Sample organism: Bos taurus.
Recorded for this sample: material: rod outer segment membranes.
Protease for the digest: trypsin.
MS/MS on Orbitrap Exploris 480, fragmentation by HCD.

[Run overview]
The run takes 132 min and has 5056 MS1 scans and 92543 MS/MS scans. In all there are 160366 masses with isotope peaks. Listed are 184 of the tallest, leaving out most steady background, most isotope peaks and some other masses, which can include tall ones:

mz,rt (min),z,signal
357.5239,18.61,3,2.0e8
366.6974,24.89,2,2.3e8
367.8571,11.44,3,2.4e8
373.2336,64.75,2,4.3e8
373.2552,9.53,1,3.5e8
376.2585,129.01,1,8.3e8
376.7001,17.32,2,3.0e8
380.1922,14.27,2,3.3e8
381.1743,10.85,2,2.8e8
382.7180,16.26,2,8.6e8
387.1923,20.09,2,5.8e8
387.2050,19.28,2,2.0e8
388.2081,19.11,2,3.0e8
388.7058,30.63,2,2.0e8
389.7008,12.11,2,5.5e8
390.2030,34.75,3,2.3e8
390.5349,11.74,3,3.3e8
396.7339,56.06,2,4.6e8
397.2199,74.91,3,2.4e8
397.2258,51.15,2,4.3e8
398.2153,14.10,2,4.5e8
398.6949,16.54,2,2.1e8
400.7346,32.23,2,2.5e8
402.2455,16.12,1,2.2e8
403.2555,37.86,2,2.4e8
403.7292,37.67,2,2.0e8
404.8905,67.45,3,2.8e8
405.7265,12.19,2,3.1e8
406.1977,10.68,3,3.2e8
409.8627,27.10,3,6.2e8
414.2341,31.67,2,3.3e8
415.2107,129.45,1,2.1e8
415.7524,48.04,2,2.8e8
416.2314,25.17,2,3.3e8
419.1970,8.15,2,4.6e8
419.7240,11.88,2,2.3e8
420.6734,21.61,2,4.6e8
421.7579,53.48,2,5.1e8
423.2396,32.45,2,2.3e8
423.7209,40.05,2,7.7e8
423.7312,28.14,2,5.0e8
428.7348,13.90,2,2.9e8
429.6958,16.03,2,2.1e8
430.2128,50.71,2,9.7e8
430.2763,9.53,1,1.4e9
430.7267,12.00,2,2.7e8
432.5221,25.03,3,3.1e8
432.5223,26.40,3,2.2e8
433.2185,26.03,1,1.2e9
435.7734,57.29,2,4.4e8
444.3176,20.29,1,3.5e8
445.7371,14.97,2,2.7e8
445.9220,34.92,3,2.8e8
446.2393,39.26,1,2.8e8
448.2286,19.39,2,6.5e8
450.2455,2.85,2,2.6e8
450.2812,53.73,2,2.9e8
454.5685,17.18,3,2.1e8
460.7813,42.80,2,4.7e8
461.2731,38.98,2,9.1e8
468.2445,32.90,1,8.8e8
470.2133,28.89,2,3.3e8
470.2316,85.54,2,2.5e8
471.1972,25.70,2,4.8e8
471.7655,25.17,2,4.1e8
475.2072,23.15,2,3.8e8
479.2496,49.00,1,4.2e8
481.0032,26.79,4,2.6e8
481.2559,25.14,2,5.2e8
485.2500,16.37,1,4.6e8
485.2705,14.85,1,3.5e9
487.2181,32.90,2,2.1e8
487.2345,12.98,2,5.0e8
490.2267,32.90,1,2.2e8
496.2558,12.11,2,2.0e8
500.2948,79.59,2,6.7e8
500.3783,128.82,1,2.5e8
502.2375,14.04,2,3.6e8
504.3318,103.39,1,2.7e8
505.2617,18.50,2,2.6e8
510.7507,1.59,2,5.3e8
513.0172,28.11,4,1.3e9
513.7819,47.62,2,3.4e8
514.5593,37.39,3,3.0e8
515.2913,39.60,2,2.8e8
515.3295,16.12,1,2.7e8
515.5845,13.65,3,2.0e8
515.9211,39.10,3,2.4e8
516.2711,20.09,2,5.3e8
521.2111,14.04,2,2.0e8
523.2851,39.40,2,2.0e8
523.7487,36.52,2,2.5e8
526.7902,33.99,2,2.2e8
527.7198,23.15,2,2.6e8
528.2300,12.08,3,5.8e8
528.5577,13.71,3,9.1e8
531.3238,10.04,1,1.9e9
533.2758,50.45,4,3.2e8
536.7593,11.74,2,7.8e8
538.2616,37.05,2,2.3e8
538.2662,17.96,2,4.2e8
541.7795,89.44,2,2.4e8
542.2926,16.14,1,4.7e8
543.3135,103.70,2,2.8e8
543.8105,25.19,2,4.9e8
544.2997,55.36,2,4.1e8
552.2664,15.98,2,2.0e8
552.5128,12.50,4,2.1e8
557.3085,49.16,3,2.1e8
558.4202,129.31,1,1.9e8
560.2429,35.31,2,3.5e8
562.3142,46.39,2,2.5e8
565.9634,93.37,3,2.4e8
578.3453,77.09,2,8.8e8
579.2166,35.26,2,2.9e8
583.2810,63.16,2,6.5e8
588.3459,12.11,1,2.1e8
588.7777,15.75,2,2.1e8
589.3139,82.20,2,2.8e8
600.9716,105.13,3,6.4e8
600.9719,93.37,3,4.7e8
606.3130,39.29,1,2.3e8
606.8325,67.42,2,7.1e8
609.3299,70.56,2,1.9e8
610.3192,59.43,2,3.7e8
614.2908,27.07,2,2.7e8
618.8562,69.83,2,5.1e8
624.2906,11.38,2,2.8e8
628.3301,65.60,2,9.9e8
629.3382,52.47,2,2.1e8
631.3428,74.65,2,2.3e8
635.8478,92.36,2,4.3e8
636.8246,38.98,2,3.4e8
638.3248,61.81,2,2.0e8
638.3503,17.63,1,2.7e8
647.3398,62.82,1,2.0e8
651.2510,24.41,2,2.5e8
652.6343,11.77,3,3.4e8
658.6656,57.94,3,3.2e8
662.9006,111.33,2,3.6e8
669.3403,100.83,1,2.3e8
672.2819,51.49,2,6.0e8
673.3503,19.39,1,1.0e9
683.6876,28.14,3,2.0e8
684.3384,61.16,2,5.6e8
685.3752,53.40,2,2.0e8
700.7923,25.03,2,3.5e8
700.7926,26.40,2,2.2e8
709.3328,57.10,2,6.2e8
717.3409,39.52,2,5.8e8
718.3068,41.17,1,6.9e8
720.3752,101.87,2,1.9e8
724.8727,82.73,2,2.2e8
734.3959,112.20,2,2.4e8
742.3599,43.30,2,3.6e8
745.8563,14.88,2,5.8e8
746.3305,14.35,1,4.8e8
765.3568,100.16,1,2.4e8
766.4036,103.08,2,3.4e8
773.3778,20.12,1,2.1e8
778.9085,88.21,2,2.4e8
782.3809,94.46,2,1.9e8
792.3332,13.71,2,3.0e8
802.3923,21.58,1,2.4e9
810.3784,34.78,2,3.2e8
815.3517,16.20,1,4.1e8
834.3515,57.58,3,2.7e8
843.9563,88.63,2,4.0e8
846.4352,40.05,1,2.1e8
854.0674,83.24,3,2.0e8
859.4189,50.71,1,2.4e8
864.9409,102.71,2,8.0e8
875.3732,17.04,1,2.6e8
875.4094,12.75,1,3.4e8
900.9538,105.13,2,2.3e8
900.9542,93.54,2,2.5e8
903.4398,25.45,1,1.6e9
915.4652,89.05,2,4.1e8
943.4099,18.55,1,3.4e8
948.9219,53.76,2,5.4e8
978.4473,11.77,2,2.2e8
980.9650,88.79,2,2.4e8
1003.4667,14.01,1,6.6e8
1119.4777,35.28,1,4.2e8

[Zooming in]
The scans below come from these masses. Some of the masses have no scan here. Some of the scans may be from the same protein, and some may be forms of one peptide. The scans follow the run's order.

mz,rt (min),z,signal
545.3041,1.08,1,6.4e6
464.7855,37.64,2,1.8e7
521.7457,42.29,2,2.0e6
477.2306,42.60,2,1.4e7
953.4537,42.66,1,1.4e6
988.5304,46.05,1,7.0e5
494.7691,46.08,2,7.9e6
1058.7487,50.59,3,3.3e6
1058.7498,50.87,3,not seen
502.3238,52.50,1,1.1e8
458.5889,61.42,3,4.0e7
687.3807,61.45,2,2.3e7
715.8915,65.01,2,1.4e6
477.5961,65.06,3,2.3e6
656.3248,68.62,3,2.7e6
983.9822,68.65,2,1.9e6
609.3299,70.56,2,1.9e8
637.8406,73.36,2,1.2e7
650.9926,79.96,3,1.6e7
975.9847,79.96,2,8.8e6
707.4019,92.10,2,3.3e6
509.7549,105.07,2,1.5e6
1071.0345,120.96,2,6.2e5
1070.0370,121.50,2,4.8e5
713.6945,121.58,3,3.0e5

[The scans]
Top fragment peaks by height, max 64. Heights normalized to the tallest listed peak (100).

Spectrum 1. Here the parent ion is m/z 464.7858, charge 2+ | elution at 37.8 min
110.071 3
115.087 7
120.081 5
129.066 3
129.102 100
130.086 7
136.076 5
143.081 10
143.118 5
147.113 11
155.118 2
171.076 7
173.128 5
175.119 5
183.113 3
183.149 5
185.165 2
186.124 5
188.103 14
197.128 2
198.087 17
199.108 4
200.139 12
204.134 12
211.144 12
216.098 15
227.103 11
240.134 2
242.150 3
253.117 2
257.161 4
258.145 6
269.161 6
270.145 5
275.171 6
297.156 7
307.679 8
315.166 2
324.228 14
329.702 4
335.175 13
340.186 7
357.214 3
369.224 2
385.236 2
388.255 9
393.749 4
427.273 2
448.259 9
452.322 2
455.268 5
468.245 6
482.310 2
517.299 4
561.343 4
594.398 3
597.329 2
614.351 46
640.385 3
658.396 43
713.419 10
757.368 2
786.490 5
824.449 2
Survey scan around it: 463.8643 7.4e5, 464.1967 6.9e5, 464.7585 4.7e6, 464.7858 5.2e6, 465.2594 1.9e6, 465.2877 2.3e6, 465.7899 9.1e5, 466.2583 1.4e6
Peak assignments: 115.087 a2, 129.102 y1-H2O, 130.086 y1-NH3, 143.081 b2, 147.113 y1, 186.124 y2-H2O, 204.134 y2, 324.228 int. PLL, 329.702 y6^2, 335.175 y3, 385.236 y7-NH3^2, 393.749 y7^2, 448.259 y4, 452.322 int. KPLL, 455.268 int. PLLM, 561.343 y5, 594.398 b6, 658.396 y6, 786.490 y7
Leading candidate: AAKPLLMGK, high, 99%
Protein: Retinal-specific phospholipid-transporting ATPase ABCA4 (ABCA4, F1MWM0)

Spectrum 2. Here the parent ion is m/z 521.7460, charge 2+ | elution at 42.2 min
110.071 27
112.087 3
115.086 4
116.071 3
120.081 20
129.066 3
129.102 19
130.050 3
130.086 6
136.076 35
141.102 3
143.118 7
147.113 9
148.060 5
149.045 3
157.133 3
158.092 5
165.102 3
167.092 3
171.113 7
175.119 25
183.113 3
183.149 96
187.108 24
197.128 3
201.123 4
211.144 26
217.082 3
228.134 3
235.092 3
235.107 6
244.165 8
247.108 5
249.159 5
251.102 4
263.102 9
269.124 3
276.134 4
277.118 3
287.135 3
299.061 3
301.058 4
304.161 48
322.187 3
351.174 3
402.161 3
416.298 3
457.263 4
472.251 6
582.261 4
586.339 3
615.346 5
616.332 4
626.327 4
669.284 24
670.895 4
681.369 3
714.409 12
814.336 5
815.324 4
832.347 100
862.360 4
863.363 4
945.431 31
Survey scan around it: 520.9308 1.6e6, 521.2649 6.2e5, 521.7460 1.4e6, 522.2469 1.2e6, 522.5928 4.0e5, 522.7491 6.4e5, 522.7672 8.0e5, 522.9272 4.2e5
Peak assignments: 112.087 Imm-R-NH3, 136.076 Imm-Y, 158.092 y1-NH3, 175.119 y1, 183.149 a2, 211.144 b2, 251.102 int. YS, 287.135 y2-NH3, 304.161 y2, 402.161 y3-NH3, 669.284 y5, 814.336 y6-H2O, 815.324 y6-NH3, 832.347 y6, 945.431 y7
Leading candidate: PIYSYDER, high, 99%
Protein: Retinal-specific phospholipid-transporting ATPase ABCA4 (ABCA4, F1MWM0)

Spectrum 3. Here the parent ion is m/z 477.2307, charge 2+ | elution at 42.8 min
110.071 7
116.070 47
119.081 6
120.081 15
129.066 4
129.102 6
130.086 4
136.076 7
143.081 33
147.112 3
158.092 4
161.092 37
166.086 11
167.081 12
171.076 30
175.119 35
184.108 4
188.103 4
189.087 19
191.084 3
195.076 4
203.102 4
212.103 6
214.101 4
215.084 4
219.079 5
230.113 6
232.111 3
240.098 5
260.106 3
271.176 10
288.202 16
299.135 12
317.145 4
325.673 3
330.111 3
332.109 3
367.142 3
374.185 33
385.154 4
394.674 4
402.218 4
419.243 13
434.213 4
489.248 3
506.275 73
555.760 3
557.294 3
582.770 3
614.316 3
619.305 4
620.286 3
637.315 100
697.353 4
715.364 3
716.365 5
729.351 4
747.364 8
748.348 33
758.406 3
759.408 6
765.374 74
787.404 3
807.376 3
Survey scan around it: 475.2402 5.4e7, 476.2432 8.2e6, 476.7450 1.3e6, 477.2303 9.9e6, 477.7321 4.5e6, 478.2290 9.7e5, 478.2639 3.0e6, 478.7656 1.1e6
Peak assignments: 158.092 y1-NH3, 161.092 a2, 171.076 b2-H2O, 175.119 y1, 189.087 b2, 191.084 int. MS-CO, 212.103 int. TQ-H2O, 219.079 int. MS, 230.113 int. TQ, 232.111 int. QM-CO, 260.106 int. QM, 271.176 y2-NH3, 288.202 y2, 299.135 b3-H2O, 317.145 b3, 374.185 y6-H2O^2, 402.218 y3-NH3, 419.243 y3, 489.248 y4-NH3, 506.275 y4, 619.305 y5-H2O, 620.286 y5-NH3, 637.315 y5, 747.364 y6-H2O, 748.348 y6-NH3, 765.374 y6
Leading candidate: STQMSMIR, high, 99%
Protein: Retinal-specific phospholipid-transporting ATPase ABCA4 (ABCA4, F1MWM0)

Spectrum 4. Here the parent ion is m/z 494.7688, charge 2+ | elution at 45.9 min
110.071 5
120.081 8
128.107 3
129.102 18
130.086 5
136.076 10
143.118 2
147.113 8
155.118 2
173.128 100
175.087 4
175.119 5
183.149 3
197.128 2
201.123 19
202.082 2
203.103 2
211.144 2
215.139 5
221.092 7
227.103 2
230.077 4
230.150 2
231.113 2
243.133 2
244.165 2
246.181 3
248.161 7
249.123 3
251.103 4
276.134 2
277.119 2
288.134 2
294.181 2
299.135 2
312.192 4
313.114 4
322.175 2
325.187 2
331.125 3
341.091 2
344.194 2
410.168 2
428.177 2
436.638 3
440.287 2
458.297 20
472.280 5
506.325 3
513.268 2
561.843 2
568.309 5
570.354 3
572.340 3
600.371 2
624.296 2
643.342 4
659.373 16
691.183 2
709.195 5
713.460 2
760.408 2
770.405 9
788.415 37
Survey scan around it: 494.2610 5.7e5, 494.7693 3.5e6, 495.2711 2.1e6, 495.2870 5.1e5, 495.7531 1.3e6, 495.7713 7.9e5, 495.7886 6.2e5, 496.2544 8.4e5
Peak assignments: 129.102 y1-H2O, 130.086 y1-NH3, 147.113 y1, 173.128 a2, 183.149 int. PL-CO, 197.128 int. LT-H2O, 201.123 b2, 202.082 int. SN, 211.144 int. PL, 215.139 int. LT, 230.150 y2-H2O, 243.133 int. LE, 248.161 y2, 294.181 int. PLT-H2O, 299.135 int. SNP, 312.192 int. PLT, 313.114 int. ESN-H2O, 325.187 int. NPL, 331.125 int. ESN, 428.177 int. ESNP, 440.287 y4-H2O, 458.297 y4, 572.340 y5, 659.373 y6, 770.405 y7-H2O, 788.415 y7
Leading candidate: SLESNPLTK, high, 99%
Protein: Retinal-specific phospholipid-transporting ATPase ABCA4 (ABCA4, F1MWM0)

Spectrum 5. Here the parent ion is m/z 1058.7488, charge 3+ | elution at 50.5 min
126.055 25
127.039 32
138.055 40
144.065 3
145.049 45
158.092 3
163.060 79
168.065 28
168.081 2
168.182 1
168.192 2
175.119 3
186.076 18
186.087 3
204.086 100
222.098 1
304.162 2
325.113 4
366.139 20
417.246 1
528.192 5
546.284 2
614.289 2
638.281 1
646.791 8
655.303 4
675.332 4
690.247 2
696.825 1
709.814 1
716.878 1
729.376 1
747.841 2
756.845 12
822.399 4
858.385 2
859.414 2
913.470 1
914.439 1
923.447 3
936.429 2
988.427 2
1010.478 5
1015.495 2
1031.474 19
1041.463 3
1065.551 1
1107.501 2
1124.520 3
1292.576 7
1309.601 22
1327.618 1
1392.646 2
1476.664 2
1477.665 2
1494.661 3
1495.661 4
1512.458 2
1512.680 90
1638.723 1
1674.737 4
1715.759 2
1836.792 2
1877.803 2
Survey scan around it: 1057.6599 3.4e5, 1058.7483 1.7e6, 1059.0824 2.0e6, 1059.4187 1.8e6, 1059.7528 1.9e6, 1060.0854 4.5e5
Peak assignments: 138.055 HexNAc fragment oxonium, 144.065 HexNAc fragment oxonium, 158.092 a2, 168.065 HexNAc-2H2O oxonium, 175.119 y1, 186.076 HexNAc-H2O oxonium, 186.087 b2, 204.086 HexNAc oxonium, 304.162 y2, 366.139 HexHexNAc oxonium, 417.246 y3, 528.192 Hex2HexNAc oxonium, 546.284 y4, 655.303 Y0^2, 675.332 y5, 756.845 Y1^2, 822.399 y6, 858.385 Y2^2, 923.447 y7, 988.427 b9-H2O, 1010.478 y8, 1107.501 y9-NH3, 1124.520 y9, 1309.601 Y0, 1512.680 Y1, 1715.759 Y2, 1877.803 Y3
Leading candidate: NAN[+1864.6342]STFEELER, fairly high, 90%
Protein: Retinal-specific phospholipid-transporting ATPase ABCA4 (ABCA4, F1MWM0)

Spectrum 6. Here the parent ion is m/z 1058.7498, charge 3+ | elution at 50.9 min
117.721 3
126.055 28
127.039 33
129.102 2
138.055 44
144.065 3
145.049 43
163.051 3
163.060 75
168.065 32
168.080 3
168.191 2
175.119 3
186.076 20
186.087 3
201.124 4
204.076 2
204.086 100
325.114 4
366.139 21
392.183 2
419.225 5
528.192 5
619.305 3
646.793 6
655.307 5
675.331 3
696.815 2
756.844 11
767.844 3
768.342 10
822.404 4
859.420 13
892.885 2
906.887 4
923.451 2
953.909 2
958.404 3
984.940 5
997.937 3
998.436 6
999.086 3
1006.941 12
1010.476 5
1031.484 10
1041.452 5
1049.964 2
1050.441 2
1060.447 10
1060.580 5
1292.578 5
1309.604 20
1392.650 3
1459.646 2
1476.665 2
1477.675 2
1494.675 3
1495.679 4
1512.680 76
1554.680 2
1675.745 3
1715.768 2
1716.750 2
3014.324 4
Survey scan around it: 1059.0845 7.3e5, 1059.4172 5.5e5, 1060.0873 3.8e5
Peak assignments: 138.055 HexNAc fragment oxonium, 144.065 HexNAc fragment oxonium, 168.065 HexNAc-2H2O oxonium, 168.080 b2-H2O, 175.119 y1, 186.076 HexNAc-H2O oxonium, 186.087 b2, 204.086 HexNAc oxonium, 366.139 HexHexNAc oxonium, 528.192 Hex2HexNAc oxonium, 655.307 Y0^2, 675.331 y5, 756.844 Y1^2, 822.404 y6, 923.451 y7, 1010.476 y8, 1309.604 Y0, 1512.680 Y1, 1715.768 Y2
Leading candidate: NAN[+1864.6342]STFEELER, fairly high, 90%
Protein: Retinal-specific phospholipid-transporting ATPase ABCA4 (ABCA4, F1MWM0)

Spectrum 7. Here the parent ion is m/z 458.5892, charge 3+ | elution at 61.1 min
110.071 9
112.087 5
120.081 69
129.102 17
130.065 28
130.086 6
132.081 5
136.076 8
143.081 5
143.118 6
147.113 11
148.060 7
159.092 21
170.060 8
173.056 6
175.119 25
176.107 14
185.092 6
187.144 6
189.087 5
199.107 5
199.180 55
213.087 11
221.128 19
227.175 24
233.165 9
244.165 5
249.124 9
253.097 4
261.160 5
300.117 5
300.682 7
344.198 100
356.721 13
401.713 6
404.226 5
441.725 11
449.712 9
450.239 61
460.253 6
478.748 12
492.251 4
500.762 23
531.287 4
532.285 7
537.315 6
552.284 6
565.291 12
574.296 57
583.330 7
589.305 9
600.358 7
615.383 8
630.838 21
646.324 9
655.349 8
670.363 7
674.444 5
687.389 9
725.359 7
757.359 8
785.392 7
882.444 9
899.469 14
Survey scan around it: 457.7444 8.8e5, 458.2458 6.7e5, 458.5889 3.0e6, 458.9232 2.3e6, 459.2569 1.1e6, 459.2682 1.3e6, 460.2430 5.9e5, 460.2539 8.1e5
Peak assignments: 112.087 Imm-R-NH3, 120.081 Imm-F, 175.119 y1, 185.092 int. SP, 199.107 int. TP, 199.180 a2, 213.087 int. PD, 221.128 int. FT-CO, 227.175 b2, 233.165 int. LF-CO, 249.124 int. FT, 261.160 int. LF, 300.117 int. PDS, 300.682 y5^2, 344.198 y6^2, 401.713 y7^2, 441.725 y8-NH3^2, 450.239 y8^2, 492.251 y9-NH3^2, 500.762 y9^2, 565.291 y10-H2O^2, 574.296 y10^2, 583.330 y5-NH3, 600.358 y5, 630.838 y11^2, 670.363 y6-NH3, 687.389 y6, 785.392 y7-NH3, 882.444 y8-NH3, 899.469 y8
Leading candidate: ILFTPDSPATRR, high, 99%
Protein: Retinal-specific phospholipid-transporting ATPase ABCA4 (ABCA4, F1MWM0)

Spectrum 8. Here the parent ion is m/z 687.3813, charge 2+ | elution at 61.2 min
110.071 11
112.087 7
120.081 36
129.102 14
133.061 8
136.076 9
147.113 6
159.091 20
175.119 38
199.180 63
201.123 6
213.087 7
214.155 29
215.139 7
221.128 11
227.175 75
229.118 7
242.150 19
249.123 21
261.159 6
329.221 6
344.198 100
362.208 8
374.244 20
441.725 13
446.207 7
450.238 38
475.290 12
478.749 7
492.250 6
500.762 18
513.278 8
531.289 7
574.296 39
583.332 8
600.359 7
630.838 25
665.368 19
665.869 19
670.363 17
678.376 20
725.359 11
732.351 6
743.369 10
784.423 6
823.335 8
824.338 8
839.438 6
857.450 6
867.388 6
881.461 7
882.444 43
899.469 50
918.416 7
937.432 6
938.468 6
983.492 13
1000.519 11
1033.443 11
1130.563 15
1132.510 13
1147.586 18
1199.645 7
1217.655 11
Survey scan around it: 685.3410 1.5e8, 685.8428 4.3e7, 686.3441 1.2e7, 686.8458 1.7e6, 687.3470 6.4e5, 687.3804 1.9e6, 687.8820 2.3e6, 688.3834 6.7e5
Same neutral mass as scan 7, at another charge and at about the same time. The peaks in common include scan 7's y1, y5, y6^2, y8, y8^2, y9^2, y10^2 and y11^2.
Peak assignments: 112.087 Imm-R-NH3, 120.081 Imm-F, 175.119 y1, 199.180 a2, 213.087 int. PD, 221.128 int. FT-CO, 227.175 b2, 249.123 int. FT, 261.159 int. LF, 344.198 y6^2, 362.208 int. LFT, 374.244 b3, 441.725 y8-NH3^2, 450.238 y8^2, 475.290 b4, 492.250 y9-NH3^2, 500.762 y9^2, 574.296 y10^2, 583.332 y5-NH3, 600.359 y5, 630.838 y11^2, 670.363 y6-NH3, 678.376 precursor-H2O^2, 881.461 y8-H2O, 882.444 y8-NH3, 899.469 y8, 983.492 y9-NH3, 1000.519 y9, 1130.563 y10-NH3, 1147.586 y10, 1199.645 b11
Leading candidate: ILFTPDSPATRR, high, 99%
Protein: Retinal-specific phospholipid-transporting ATPase ABCA4 (ABCA4, F1MWM0)

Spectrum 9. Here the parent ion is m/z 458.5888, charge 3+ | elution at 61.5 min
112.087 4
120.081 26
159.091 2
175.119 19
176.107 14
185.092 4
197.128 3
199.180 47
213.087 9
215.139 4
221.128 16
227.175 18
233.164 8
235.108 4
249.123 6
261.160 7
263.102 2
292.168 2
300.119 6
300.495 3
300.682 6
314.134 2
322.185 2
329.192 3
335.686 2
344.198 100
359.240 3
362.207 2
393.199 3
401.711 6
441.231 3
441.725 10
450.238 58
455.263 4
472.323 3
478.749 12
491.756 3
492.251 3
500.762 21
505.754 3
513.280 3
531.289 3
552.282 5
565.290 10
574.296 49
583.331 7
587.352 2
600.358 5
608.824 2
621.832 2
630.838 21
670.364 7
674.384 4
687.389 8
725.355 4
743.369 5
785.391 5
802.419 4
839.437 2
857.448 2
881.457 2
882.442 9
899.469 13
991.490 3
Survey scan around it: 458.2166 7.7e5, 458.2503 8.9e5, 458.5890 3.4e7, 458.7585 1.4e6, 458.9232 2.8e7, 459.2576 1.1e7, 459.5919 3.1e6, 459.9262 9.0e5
The same precursor as scan 7 and at about the same time. Shared peaks include that scan's y6, y6^2, y7^2, y8, y8^2, y9^2, y10^2 and y11^2.
Peak assignments: 112.087 Imm-R-NH3, 120.081 Imm-F, 175.119 y1, 185.092 int. SP, 199.180 a2, 213.087 int. PD, 221.128 int. FT-CO, 227.175 b2, 233.164 int. LF-CO, 249.123 int. FT, 261.160 int. LF, 292.168 y5-NH3^2, 300.119 int. PDS, 300.682 y5^2, 314.134 int. TPD, 329.192 int. ATR, 335.686 y6-NH3^2, 344.198 y6^2, 362.207 int. LFT, 393.199 y7-NH3^2, 401.711 y7^2, 441.231 y8-H2O^2, 441.725 y8-NH3^2, 450.238 y8^2, 491.756 y9-H2O^2, 492.251 y9-NH3^2, 500.762 y9^2, 565.290 y10-H2O^2, 574.296 y10^2, 583.331 y5-NH3, 600.358 y5, 621.832 y11-H2O^2, 630.838 y11^2, 670.364 y6-NH3, 687.389 y6, 785.391 y7-NH3, 802.419 y7, 881.457 y8-H2O, 882.442 y8-NH3, 899.469 y8
Leading candidate: ILFTPDSPATRR, high, 99%
Protein: Retinal-specific phospholipid-transporting ATPase ABCA4 (ABCA4, F1MWM0)

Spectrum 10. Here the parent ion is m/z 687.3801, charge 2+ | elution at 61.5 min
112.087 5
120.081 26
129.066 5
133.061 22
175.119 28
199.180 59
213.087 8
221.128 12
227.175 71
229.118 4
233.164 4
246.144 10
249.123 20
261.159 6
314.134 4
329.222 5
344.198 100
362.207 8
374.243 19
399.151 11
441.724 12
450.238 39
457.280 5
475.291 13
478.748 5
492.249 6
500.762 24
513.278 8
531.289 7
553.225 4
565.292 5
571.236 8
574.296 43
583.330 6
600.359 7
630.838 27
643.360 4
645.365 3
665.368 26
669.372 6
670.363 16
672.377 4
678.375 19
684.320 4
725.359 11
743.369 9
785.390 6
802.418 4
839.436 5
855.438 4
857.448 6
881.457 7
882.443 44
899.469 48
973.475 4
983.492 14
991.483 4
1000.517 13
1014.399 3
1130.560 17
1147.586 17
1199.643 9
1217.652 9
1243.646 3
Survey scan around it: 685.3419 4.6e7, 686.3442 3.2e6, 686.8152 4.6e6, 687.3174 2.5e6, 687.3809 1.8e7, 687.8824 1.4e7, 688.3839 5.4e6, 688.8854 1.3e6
The same neutral mass as scan 7, at another charge and at about the same time. The peaks in common include scan 7's y1, y5, y6^2, y8, y8^2, y9^2, y10^2 and y11^2.
Peak assignments: 112.087 Imm-R-NH3, 120.081 Imm-F, 175.119 y1, 199.180 a2, 213.087 int. PD, 221.128 int. FT-CO, 227.175 b2, 233.164 int. LF-CO, 249.123 int. FT, 261.159 int. LF, 314.134 int. TPD, 344.198 y6^2, 362.207 int. LFT, 374.243 b3, 441.724 y8-NH3^2, 450.238 y8^2, 457.280 b4-H2O, 475.291 b4, 492.249 y9-NH3^2, 500.762 y9^2, 565.292 y10-H2O^2, 574.296 y10^2, 583.330 y5-NH3, 600.359 y5, 630.838 y11^2, 670.363 y6-NH3, 678.375 precursor-H2O^2, 785.390 y7-NH3, 802.418 y7, 881.457 y8-H2O, 882.443 y8-NH3, 899.469 y8, 983.492 y9-NH3, 1000.517 y9, 1130.560 y10-NH3, 1147.586 y10, 1199.643 b11, 1243.646 y11-NH3
Leading candidate: ILFTPDSPATRR, high, 99%
Protein: Retinal-specific phospholipid-transporting ATPase ABCA4 (ABCA4, F1MWM0)

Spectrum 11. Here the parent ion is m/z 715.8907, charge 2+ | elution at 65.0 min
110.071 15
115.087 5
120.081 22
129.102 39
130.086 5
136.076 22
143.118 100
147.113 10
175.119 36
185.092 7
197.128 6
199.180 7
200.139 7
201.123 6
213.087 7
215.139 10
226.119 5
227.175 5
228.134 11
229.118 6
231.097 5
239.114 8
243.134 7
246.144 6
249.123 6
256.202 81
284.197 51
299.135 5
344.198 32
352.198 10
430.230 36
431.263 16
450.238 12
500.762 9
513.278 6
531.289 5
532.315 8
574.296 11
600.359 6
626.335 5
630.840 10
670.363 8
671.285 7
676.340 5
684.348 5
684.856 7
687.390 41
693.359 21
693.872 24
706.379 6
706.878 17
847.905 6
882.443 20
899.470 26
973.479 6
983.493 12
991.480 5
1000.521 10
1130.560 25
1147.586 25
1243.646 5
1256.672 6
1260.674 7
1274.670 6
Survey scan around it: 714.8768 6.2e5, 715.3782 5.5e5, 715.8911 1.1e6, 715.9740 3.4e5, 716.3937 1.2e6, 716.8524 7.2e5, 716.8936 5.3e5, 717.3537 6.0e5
Relative to scan 8, the neutral mass is about 57.02 Da heavier. Recurring here: that scan's y6^2, y8, y8^2, y9, y9^2, y10, y10^2 and y11^2. Moved by the same mass: that scan's b2 to 284.197, b3 to 431.263, b4 to 532.315, b11 to 1256.672.
Peak assignments: 120.081 Imm-F, 143.118 a1, 175.119 y1, 185.092 int. SP, 213.087 int. PD, 249.123 int. FT, 256.202 a2, 284.197 b2, 344.198 y6^2, 431.263 b3, 450.238 y8^2, 500.762 y9^2, 532.315 b4, 574.296 y10^2, 600.359 y5, 630.840 y11^2, 670.363 y6-NH3, 687.390 y6, 706.878 precursor-H2O^2, 882.443 y8-NH3, 899.470 y8, 983.493 y9-NH3, 1000.521 y9, 1130.560 y10-NH3, 1147.586 y10, 1243.646 y11-NH3, 1256.672 b11, 1260.674 y11
Leading candidate: [+57.0215]-ILFTPDSPATRR, fairly high, 85%
Protein: Retinal-specific phospholipid-transporting ATPase ABCA4 (ABCA4, F1MWM0)

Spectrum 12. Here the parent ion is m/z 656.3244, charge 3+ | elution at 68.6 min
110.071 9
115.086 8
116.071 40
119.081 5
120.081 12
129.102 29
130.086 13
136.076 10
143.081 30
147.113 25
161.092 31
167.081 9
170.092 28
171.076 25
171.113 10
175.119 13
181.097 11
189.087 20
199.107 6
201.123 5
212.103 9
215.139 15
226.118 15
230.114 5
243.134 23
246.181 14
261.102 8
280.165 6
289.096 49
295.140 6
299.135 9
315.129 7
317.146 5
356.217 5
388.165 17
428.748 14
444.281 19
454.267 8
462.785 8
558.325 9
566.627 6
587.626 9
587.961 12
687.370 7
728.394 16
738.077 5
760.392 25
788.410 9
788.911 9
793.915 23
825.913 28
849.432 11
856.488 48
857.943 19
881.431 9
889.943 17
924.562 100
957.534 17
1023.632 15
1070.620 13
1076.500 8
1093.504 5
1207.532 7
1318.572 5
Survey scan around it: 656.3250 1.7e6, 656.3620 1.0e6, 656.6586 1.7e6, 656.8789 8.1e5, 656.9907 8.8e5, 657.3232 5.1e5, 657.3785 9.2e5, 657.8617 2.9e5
Peak assignments: 129.102 y1-H2O, 130.086 y1-NH3, 147.113 y1, 161.092 a2, 171.076 b2-H2O, 189.087 b2, 246.181 y2, 299.135 b3-H2O, 317.146 b3, 444.281 y4, 558.325 y5, 687.370 y6, 728.394 y13-CH4SO^2, 760.392 y13^2, 793.915 y14-CH4SO^2, 825.913 y14^2, 857.943 y15-CH4SO^2, 881.431 y15-NH3^2, 889.943 y15^2
Leading candidate: STQMSM[+15.9949]IRDTLENPTVK, fairly high, 95%
Protein: Retinal-specific phospholipid-transporting ATPase ABCA4 (ABCA4, F1MWM0)

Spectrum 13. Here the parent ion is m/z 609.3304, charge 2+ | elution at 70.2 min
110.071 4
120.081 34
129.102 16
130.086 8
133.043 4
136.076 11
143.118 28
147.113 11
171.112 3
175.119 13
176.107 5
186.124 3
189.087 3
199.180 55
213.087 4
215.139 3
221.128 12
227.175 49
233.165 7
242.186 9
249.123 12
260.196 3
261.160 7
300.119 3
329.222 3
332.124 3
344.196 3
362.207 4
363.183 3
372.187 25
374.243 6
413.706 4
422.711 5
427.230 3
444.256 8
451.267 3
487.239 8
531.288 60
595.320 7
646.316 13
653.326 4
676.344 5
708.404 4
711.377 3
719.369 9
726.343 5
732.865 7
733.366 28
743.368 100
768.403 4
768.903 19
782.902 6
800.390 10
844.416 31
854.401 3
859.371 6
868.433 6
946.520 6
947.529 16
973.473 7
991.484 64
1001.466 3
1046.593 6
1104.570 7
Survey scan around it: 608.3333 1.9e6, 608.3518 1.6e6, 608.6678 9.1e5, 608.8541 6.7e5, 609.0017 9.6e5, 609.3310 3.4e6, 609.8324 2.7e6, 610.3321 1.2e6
Relative to scan 9, the neutral mass is about 156.10 Da lighter. Recurring here: that scan's b2 and y1. Moved by the same mass, divided by the ion's charge: scan 9's y5 to 444.256 (y4 here), y6 to 531.288 (y5 here), y7 to 646.316 (y6 here), y8 to 743.368 (y7 here), y8^2 to 372.187 (y7^2 here).
Peak assignments: 120.081 Imm-F, 175.119 y1, 199.180 a2, 213.087 int. PD, 221.128 int. FT-CO, 227.175 b2, 233.165 int. LF-CO, 249.123 int. FT, 261.160 int. LF, 300.119 int. PDS, 344.196 int. LFT-H2O, 362.207 int. LFT, 363.183 y7-H2O^2, 372.187 y7^2, 374.243 b3, 413.706 y8-H2O^2, 422.711 y8^2, 427.230 y4-NH3, 444.256 y4, 487.239 y9-H2O^2, 531.288 y5, 646.316 y6, 726.343 y7-NH3, 743.368 y7, 844.416 y8, 973.473 y9-H2O, 991.484 y9, 1104.570 y10
Leading candidate: ILFTPDSPATR, high, 99%
Protein: Retinal-specific phospholipid-transporting ATPase ABCA4 (ABCA4, F1MWM0)

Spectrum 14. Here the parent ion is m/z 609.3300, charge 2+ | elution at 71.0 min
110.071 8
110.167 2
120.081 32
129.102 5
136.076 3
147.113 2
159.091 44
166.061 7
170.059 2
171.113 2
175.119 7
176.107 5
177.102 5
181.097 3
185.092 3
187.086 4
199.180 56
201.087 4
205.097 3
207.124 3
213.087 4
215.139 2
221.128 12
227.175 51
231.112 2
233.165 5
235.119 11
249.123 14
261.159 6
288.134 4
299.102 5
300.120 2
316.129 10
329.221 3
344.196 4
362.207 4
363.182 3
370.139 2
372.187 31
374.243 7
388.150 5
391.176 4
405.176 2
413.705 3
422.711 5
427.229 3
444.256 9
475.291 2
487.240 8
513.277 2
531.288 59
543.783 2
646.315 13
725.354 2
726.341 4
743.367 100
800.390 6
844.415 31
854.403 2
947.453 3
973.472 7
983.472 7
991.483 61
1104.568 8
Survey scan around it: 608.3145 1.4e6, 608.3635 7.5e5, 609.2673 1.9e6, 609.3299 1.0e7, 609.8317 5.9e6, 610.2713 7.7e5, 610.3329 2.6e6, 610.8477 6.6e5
The same precursor as scan 13. Recurring here: that scan's y5, y6, y7, y7^2, y8, y8^2, y9 and y10.
Peak assignments: 120.081 Imm-F, 175.119 y1, 185.092 int. SP, 199.180 a2, 213.087 int. PD, 221.128 int. FT-CO, 227.175 b2, 231.112 int. FT-H2O, 233.165 int. LF-CO, 249.123 int. FT, 261.159 int. LF, 300.120 int. PDS, 344.196 int. LFT-H2O, 362.207 int. LFT, 363.182 y7-H2O^2, 372.187 y7^2, 374.243 b3, 413.705 y8-H2O^2, 422.711 y8^2, 427.229 y4-NH3, 444.256 y4, 475.291 b4, 487.240 y9-H2O^2, 513.277 y5-H2O, 531.288 y5, 543.783 y10-H2O^2, 646.315 y6, 725.354 y7-H2O, 726.341 y7-NH3, 743.367 y7, 844.415 y8, 973.472 y9-H2O, 991.483 y9, 1104.568 y10
Leading candidate: ILFTPDSPATR, high, 99%
Protein: Retinal-specific phospholipid-transporting ATPase ABCA4 (ABCA4, F1MWM0)

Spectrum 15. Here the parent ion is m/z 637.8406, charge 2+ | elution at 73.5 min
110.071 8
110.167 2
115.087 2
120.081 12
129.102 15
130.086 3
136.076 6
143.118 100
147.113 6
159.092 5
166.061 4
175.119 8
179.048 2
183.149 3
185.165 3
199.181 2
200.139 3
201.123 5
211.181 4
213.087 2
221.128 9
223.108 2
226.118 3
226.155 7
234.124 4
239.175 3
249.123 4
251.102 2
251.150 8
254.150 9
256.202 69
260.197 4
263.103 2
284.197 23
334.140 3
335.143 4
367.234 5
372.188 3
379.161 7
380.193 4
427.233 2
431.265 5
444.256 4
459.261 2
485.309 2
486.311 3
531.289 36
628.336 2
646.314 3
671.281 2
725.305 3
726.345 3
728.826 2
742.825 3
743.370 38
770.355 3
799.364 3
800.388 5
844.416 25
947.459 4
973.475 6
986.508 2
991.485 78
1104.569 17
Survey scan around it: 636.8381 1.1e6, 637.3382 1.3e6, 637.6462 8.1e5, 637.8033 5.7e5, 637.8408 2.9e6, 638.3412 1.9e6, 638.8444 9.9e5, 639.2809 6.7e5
Compared with scan 13, this peptide measures about 57.02 Da heavier. The peaks in common include scan 13's y4, y5, y6, y7, y7^2, y8, y9 and y10. Moved by the same mass: that scan's b2 to 284.197, b3 to 431.265.
Peak assignments: 120.081 Imm-F, 143.118 a1, 175.119 y1, 213.087 int. PD, 221.128 int. FT-CO, 249.123 int. FT, 256.202 a2, 284.197 b2, 372.188 y7^2, 427.233 y4-NH3, 431.265 b3, 444.256 y4, 459.261 int. LFTP, 531.289 y5, 646.314 y6, 726.345 y7-NH3, 743.370 y7, 844.416 y8, 973.475 y9-H2O, 991.485 y9, 1104.569 y10
Leading candidate: [+57.0215]-ILFTPDSPATR, fairly high, 85%
Protein: Retinal-specific phospholipid-transporting ATPase ABCA4 (ABCA4, F1MWM0)

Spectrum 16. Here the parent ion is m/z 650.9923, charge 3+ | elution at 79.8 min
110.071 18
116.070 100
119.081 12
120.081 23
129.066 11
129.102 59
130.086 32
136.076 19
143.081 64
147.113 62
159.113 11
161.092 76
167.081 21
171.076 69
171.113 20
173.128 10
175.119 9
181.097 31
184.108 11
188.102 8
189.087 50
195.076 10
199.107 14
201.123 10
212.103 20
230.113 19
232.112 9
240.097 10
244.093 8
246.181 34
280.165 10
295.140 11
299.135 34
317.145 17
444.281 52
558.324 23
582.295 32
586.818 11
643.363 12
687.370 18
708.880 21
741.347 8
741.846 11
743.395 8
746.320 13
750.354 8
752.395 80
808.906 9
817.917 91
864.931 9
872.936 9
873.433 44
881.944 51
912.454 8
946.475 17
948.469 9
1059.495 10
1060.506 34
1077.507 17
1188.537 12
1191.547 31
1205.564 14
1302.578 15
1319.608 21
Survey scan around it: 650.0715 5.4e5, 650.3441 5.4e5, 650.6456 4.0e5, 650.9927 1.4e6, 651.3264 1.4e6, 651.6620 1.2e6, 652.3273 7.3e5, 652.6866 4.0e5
Compared with scan 12, this peptide measures about 16.00 Da lighter. Shared peaks include scan 12's b2, b3, y1, y2, y4, y5 and y6. Moved by the same mass, divided by the ion's charge: scan 12's y13^2 to 752.395, y14^2 to 817.917, y15^2 to 881.944.
Peak assignments: 129.102 y1-H2O, 130.086 y1-NH3, 147.113 y1, 161.092 a2, 171.076 b2-H2O, 171.113 int. PT-CO, 173.128 int. TV-CO, 181.097 int. PT-H2O, 184.108 int. NP-CO, 189.087 b2, 199.107 int. PT, 201.123 int. TV, 212.103 int. NP, 230.113 int. TQ, 244.093 int. EN, 246.181 y2, 299.135 b3-H2O, 317.145 b3, 444.281 y4, 558.324 y5, 586.818 y10^2, 643.363 y11^2, 687.370 y6, 708.880 y12^2, 743.395 y13-H2O^2, 752.395 y13^2, 808.906 y14-H2O^2, 817.917 y14^2, 872.936 y15-H2O^2, 873.433 y15-NH3^2, 881.944 y15^2
Leading candidate: STQMSMIRDTLENPTVK, high, 99%
Protein: Retinal-specific phospholipid-transporting ATPase ABCA4 (ABCA4, F1MWM0)

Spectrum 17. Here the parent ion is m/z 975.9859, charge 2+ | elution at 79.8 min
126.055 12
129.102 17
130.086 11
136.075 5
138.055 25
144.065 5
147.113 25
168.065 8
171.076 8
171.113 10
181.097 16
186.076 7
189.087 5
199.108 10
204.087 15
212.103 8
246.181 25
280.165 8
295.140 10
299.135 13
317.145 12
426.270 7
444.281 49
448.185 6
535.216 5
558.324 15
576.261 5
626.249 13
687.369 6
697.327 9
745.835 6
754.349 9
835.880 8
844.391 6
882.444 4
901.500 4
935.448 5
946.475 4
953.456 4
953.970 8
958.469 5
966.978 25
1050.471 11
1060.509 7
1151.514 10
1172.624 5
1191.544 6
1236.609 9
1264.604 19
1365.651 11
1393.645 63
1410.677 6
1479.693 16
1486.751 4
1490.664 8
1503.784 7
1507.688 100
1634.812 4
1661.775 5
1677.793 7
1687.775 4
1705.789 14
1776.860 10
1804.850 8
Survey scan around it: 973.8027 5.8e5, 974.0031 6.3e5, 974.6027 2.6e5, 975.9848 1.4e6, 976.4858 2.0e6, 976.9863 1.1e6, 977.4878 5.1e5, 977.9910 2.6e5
Same neutral mass as scan 16, in a different charge state and at about the same time. The peaks in common include scan 16's b2, b3, y1, y2, y4, y5 and y6.
Peak assignments: 129.102 y1-H2O, 130.086 y1-NH3, 147.113 y1, 171.076 b2-H2O, 171.113 int. PT-CO, 181.097 int. PT-H2O, 189.087 b2, 199.108 int. PT, 212.103 int. NP, 246.181 y2, 299.135 b3-H2O, 317.145 b3, 426.270 y4-H2O, 444.281 y4, 448.185 b4, 535.216 b5, 558.324 y5, 576.261 b10^2, 687.369 y6, 697.327 b12^2, 745.835 b13-NH3^2, 754.349 b13^2, 844.391 b15-H2O^2, 901.500 y8, 935.448 b8, 966.978 precursor-H2O^2, 1050.471 b9, 1151.514 b10, 1172.624 y10, 1236.609 a11, 1264.604 b11, 1365.651 a12, 1393.645 b12, 1479.693 a13, 1486.751 y13-NH3, 1490.664 b13-NH3, 1503.784 y13, 1507.688 b13, 1634.812 y14, 1677.793 a15, 1687.775 b15-H2O, 1705.789 b15, 1776.860 a16, 1804.850 b16
Leading candidate: STQMSMIRDTLENPTVK, high, 99%
Protein: Retinal-specific phospholipid-transporting ATPase ABCA4 (ABCA4, F1MWM0)

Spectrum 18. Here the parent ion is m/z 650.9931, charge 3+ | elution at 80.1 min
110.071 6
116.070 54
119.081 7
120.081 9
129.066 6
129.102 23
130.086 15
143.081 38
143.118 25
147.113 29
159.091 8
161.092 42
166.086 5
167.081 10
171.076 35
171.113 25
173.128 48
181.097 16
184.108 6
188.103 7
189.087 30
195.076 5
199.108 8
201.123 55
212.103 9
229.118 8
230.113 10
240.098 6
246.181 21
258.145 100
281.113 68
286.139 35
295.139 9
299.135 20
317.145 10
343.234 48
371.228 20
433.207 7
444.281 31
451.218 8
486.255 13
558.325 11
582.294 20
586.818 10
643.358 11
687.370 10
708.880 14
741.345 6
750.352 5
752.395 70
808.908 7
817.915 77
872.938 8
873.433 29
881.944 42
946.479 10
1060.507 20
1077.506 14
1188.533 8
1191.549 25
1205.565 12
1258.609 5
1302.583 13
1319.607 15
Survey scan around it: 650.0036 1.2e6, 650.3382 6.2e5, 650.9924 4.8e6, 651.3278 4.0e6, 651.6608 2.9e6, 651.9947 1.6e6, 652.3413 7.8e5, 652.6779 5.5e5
Same neutral mass as scan 17, in a different charge state and at about the same time. Shared peaks include scan 17's b2, b3, y1, y2, y4, y5 and y6.
Peak assignments: 129.102 y1-H2O, 130.086 y1-NH3, 147.113 y1, 161.092 a2, 171.076 b2-H2O, 189.087 b2, 246.181 y2, 299.135 b3-H2O, 317.145 b3, 444.281 y4, 558.325 y5, 586.818 y10^2, 643.358 y11^2, 687.370 y6, 708.880 y12^2, 752.395 y13^2, 808.908 y14-H2O^2, 817.915 y14^2, 872.938 y15-H2O^2, 873.433 y15-NH3^2, 881.944 y15^2
Leading candidate: STQMSMIRDTLENPTVK, high, 98%
Protein: Retinal-specific phospholipid-transporting ATPase ABCA4 (ABCA4, F1MWM0)

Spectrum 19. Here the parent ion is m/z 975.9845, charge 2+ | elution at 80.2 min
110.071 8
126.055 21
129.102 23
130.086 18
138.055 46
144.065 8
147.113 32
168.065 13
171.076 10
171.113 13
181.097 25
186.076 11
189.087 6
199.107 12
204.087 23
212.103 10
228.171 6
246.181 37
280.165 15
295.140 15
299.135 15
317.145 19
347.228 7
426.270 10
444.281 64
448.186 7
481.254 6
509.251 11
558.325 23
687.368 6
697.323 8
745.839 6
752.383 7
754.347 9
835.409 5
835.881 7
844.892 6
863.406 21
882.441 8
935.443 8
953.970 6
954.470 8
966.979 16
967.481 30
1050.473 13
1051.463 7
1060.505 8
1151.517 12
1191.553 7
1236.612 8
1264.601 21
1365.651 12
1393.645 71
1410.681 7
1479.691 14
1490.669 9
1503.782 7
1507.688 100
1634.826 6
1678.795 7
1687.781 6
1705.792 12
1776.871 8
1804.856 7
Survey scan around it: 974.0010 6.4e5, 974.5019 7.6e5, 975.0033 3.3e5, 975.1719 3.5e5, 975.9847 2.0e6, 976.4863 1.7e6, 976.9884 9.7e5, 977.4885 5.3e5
Same neutral mass as scan 16, in a different charge state and at about the same time. The peaks in common include that scan's b2, b3, y1, y2, y4, y5 and y6.
Peak assignments: 129.102 y1-H2O, 130.086 y1-NH3, 147.113 y1, 171.076 b2-H2O, 171.113 int. PT-CO, 181.097 int. PT-H2O, 189.087 b2, 199.107 int. PT, 212.103 int. NP, 228.171 y2-H2O, 246.181 y2, 299.135 b3-H2O, 317.145 b3, 347.228 y3, 426.270 y4-H2O, 444.281 y4, 448.186 b4, 558.325 y5, 687.368 y6, 697.323 b12^2, 745.839 b13-NH3^2, 754.347 b13^2, 844.892 b15-NH3^2, 935.443 b8, 966.979 precursor-H2O^2, 967.481 precursor-H2O^2+i, 1050.473 b9, 1151.517 b10, 1236.612 a11, 1264.601 b11, 1365.651 a12, 1393.645 b12, 1479.691 a13, 1490.669 b13-NH3, 1503.782 y13, 1507.688 b13, 1634.826 y14, 1687.781 b15-H2O, 1705.792 b15, 1776.871 a16, 1804.856 b16
Leading candidate: STQMSMIRDTLENPTVK, high, 99%
Protein: Retinal-specific phospholipid-transporting ATPase ABCA4 (ABCA4, F1MWM0)

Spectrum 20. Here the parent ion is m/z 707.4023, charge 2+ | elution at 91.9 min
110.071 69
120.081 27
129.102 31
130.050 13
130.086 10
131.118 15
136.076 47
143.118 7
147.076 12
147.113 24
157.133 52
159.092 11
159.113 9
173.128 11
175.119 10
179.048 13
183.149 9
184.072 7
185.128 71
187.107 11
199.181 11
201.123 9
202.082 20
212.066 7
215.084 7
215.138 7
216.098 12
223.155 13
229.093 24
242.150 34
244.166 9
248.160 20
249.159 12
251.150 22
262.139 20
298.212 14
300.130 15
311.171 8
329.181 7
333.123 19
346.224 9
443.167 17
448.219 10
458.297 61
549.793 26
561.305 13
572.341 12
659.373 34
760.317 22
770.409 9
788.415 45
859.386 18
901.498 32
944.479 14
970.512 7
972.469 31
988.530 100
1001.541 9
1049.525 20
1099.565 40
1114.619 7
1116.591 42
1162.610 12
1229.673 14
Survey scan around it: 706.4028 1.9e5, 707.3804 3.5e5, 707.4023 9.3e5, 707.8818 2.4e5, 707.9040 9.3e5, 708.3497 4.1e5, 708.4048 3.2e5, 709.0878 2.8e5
Relative to scan 4, the neutral mass is about 425.27 Da heavier. The peaks in common include that scan's y1, y2, y4, y5, y6 and y7.
Peak assignments: 129.102 y1-H2O, 130.086 y1-NH3, 147.113 y1, 157.133 a2, 173.128 int. SL-CO, 184.072 int. SN-H2O, 185.128 b2, 201.123 int. SL, 202.082 int. SN, 215.138 int. LT, 216.098 int. QS, 242.150 int. IQ, 248.160 y2, 298.212 b3, 311.171 int. IQS-H2O, 329.181 int. IQS, 458.297 y4, 549.793 y10-H2O^2, 572.341 y5, 659.373 y6, 770.409 y7-H2O, 788.415 y7, 901.498 y8, 970.512 y9-H2O, 988.530 y9, 1099.565 y10-NH3, 1116.591 y10, 1229.673 y11
Leading candidate: ALIQSLESNPLTK, high, 99%
Protein: Retinal-specific phospholipid-transporting ATPase ABCA4 (ABCA4, F1MWM0)

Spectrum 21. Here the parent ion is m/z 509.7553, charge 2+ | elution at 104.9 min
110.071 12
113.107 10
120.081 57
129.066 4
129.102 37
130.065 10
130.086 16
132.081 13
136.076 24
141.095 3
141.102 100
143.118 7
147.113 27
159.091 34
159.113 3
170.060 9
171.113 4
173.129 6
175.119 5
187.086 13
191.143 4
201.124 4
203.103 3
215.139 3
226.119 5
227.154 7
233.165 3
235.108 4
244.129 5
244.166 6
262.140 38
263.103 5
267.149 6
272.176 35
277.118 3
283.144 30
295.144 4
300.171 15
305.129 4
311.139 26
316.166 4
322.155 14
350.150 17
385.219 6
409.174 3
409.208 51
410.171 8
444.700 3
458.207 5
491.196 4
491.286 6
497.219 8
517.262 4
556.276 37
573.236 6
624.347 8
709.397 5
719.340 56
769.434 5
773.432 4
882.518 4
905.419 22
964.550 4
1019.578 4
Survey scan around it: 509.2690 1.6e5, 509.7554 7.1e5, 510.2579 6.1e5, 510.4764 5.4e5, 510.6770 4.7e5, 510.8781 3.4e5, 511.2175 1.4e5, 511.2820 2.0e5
Peak assignments: 120.081 Imm-F, 129.102 y1-H2O, 130.086 y1-NH3, 136.076 Imm-Y, 147.113 y1, 159.091 Imm-W, 235.108 int. FD-CO, 244.129 y2-H2O, 262.140 y2, 263.103 int. FD, 267.149 int. FF-CO, 272.176 a2, 283.144 int. YF-CO, 295.144 int. FF, 300.171 b2, 311.139 int. YF, 322.155 int. WY-CO, 350.150 int. WY, 409.208 y3, 410.171 int. FFD, 444.700 y6-NH3^2, 458.207 int. YFF, 497.219 int. WYF, 556.276 y4, 573.236 int. YFFD, 719.340 y5, 905.419 y6
Leading candidate: IWYFFDK, high, 99%
Protein: Retinal-specific phospholipid-transporting ATPase ABCA4 (ABCA4, F1MWM0)

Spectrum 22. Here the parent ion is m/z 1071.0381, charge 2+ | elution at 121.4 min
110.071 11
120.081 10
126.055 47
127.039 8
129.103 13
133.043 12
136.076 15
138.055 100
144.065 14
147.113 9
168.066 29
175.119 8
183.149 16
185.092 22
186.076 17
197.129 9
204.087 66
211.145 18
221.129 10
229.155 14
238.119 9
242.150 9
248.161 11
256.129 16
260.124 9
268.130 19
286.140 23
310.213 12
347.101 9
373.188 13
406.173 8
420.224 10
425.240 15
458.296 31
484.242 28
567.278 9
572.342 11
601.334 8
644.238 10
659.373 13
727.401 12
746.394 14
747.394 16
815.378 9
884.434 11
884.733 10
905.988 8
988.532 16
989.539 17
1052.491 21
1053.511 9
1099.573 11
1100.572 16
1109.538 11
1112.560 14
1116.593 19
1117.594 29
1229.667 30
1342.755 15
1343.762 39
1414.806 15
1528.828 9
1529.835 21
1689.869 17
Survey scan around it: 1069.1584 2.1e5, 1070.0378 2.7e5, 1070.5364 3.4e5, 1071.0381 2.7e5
Peak assignments: 120.081 Imm-F, 129.103 y1-H2O, 133.043 Imm-C(cam), 147.113 y1, 185.092 b2-H2O, 248.161 y2, 286.140 b3-H2O, 347.101 int. C[+57.0215]N[+0.9840]A, 458.296 y4, 572.342 y5, 659.373 y6, 988.532 y9, 989.539 y9+i, 1099.573 y10-NH3, 1100.572 y10-NH3+i, 1116.593 y10, 1117.594 y10+i, 1229.667 y11, 1342.755 y12, 1343.762 y12+i, 1528.828 y14, 1529.835 y14+i
Leading candidate: TTTFC[+57.0215]N[+0.9840]ALIQSLESNPLTK picked at isotope +2, fairly high, 90%
Protein: Retinal-specific phospholipid-transporting ATPase ABCA4 (ABCA4, F1MWM0)

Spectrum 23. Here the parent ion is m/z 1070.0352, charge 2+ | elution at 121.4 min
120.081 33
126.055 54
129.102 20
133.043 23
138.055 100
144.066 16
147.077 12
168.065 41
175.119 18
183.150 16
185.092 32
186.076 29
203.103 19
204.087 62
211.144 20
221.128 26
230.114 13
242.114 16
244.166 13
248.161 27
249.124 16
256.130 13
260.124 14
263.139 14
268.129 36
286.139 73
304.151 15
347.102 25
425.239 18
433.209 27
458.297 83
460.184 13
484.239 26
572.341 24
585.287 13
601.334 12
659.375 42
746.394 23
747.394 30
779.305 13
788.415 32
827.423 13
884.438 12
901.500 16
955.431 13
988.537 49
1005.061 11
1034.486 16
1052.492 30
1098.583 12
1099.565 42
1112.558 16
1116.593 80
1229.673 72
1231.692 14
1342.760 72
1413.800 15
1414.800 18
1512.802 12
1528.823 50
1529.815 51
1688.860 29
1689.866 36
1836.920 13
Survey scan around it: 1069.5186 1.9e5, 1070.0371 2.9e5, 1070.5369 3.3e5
Compared with scan 20, the neutral mass is about 725.27 Da heavier. Shared peaks include scan 20's y4, y5, y6, y7, y8, y9, y10 and y11.
Peak assignments: 120.081 Imm-F, 129.102 y1-H2O, 133.043 Imm-C(cam), 183.150 int. PL-CO, 185.092 b2-H2O, 203.103 b2, 211.144 int. PL, 221.128 int. TF-CO, 248.161 y2, 249.124 int. TF, 286.139 b3-H2O, 304.151 b3, 347.102 int. C[+57.0215]N[+0.9840]A, 433.209 b4-H2O, 458.297 y4, 460.184 int. C[+57.0215]N[+0.9840]AL, 572.341 y5, 659.375 y6, 779.305 b7-H2O, 788.415 y7, 901.500 y8, 988.537 y9, 1098.583 y10-H2O, 1099.565 y10-NH3, 1116.593 y10, 1229.673 y11, 1342.760 y12, 1413.800 y13, 1414.800 y13+i, 1528.823 y14, 1529.815 y14+i, 1688.860 y15, 1689.866 y15+i
Leading candidate: TTTFC[+57.0215]N[+0.9840]ALIQSLESNPLTK, fairly high, 90%
Protein: Retinal-specific phospholipid-transporting ATPase ABCA4 (ABCA4, F1MWM0)

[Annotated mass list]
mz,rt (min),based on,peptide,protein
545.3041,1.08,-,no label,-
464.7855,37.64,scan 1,AAKPLLMGK,ABCA4
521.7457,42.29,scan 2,PIYSYDER,ABCA4
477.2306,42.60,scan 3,STQMSMIR,ABCA4
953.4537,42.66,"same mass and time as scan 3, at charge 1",STQMSMIR,ABCA4
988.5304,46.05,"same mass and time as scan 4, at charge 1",SLESNPLTK,ABCA4
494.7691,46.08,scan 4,SLESNPLTK,ABCA4
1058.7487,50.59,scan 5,NAN[+1864.6342]STFEELER,ABCA4
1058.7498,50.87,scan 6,NAN[+1864.6342]STFEELER,ABCA4
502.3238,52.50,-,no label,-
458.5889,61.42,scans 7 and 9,ILFTPDSPATRR,ABCA4
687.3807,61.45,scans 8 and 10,ILFTPDSPATRR,ABCA4
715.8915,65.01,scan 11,[+57.0215]-ILFTPDSPATRR,ABCA4
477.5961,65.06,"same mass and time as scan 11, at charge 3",[+57.0215]-ILFTPDSPATRR,ABCA4
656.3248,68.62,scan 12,STQMSM[+15.9949]IRDTLENPTVK,ABCA4
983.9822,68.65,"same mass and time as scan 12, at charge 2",STQMSM[+15.9949]IRDTLENPTVK,ABCA4
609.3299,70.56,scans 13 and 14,ILFTPDSPATR,ABCA4
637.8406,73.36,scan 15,[+57.0215]-ILFTPDSPATR,ABCA4
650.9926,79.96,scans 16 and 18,STQMSMIRDTLENPTVK,ABCA4
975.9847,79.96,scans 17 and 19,STQMSMIRDTLENPTVK,ABCA4
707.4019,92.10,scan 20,ALIQSLESNPLTK,ABCA4
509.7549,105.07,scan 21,IWYFFDK,ABCA4
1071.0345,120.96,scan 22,TTTFC[+57.0215]N[+0.9840]ALIQSLESNPLTK picked at isotope +2,ABCA4
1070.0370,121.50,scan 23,TTTFC[+57.0215]N[+0.9840]ALIQSLESNPLTK,ABCA4
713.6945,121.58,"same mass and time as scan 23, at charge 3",TTTFC[+57.0215]N[+0.9840]ALIQSLESNPLTK,ABCA4

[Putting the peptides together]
- Scans 1, 2, 3, 4, 5, 6, 7, 8, 9, 10, 11, 12, 13, 14, 15, 16, 17, 18, 19, 20, 21, 22 and 23: 11 peptides of Retinal-specific phospholipid-transporting ATPase ABCA4 (ABCA4, F1MWM0). These scans cover residues 358-384, 389-409, 413-423 and 438-461 of its 2281 residues.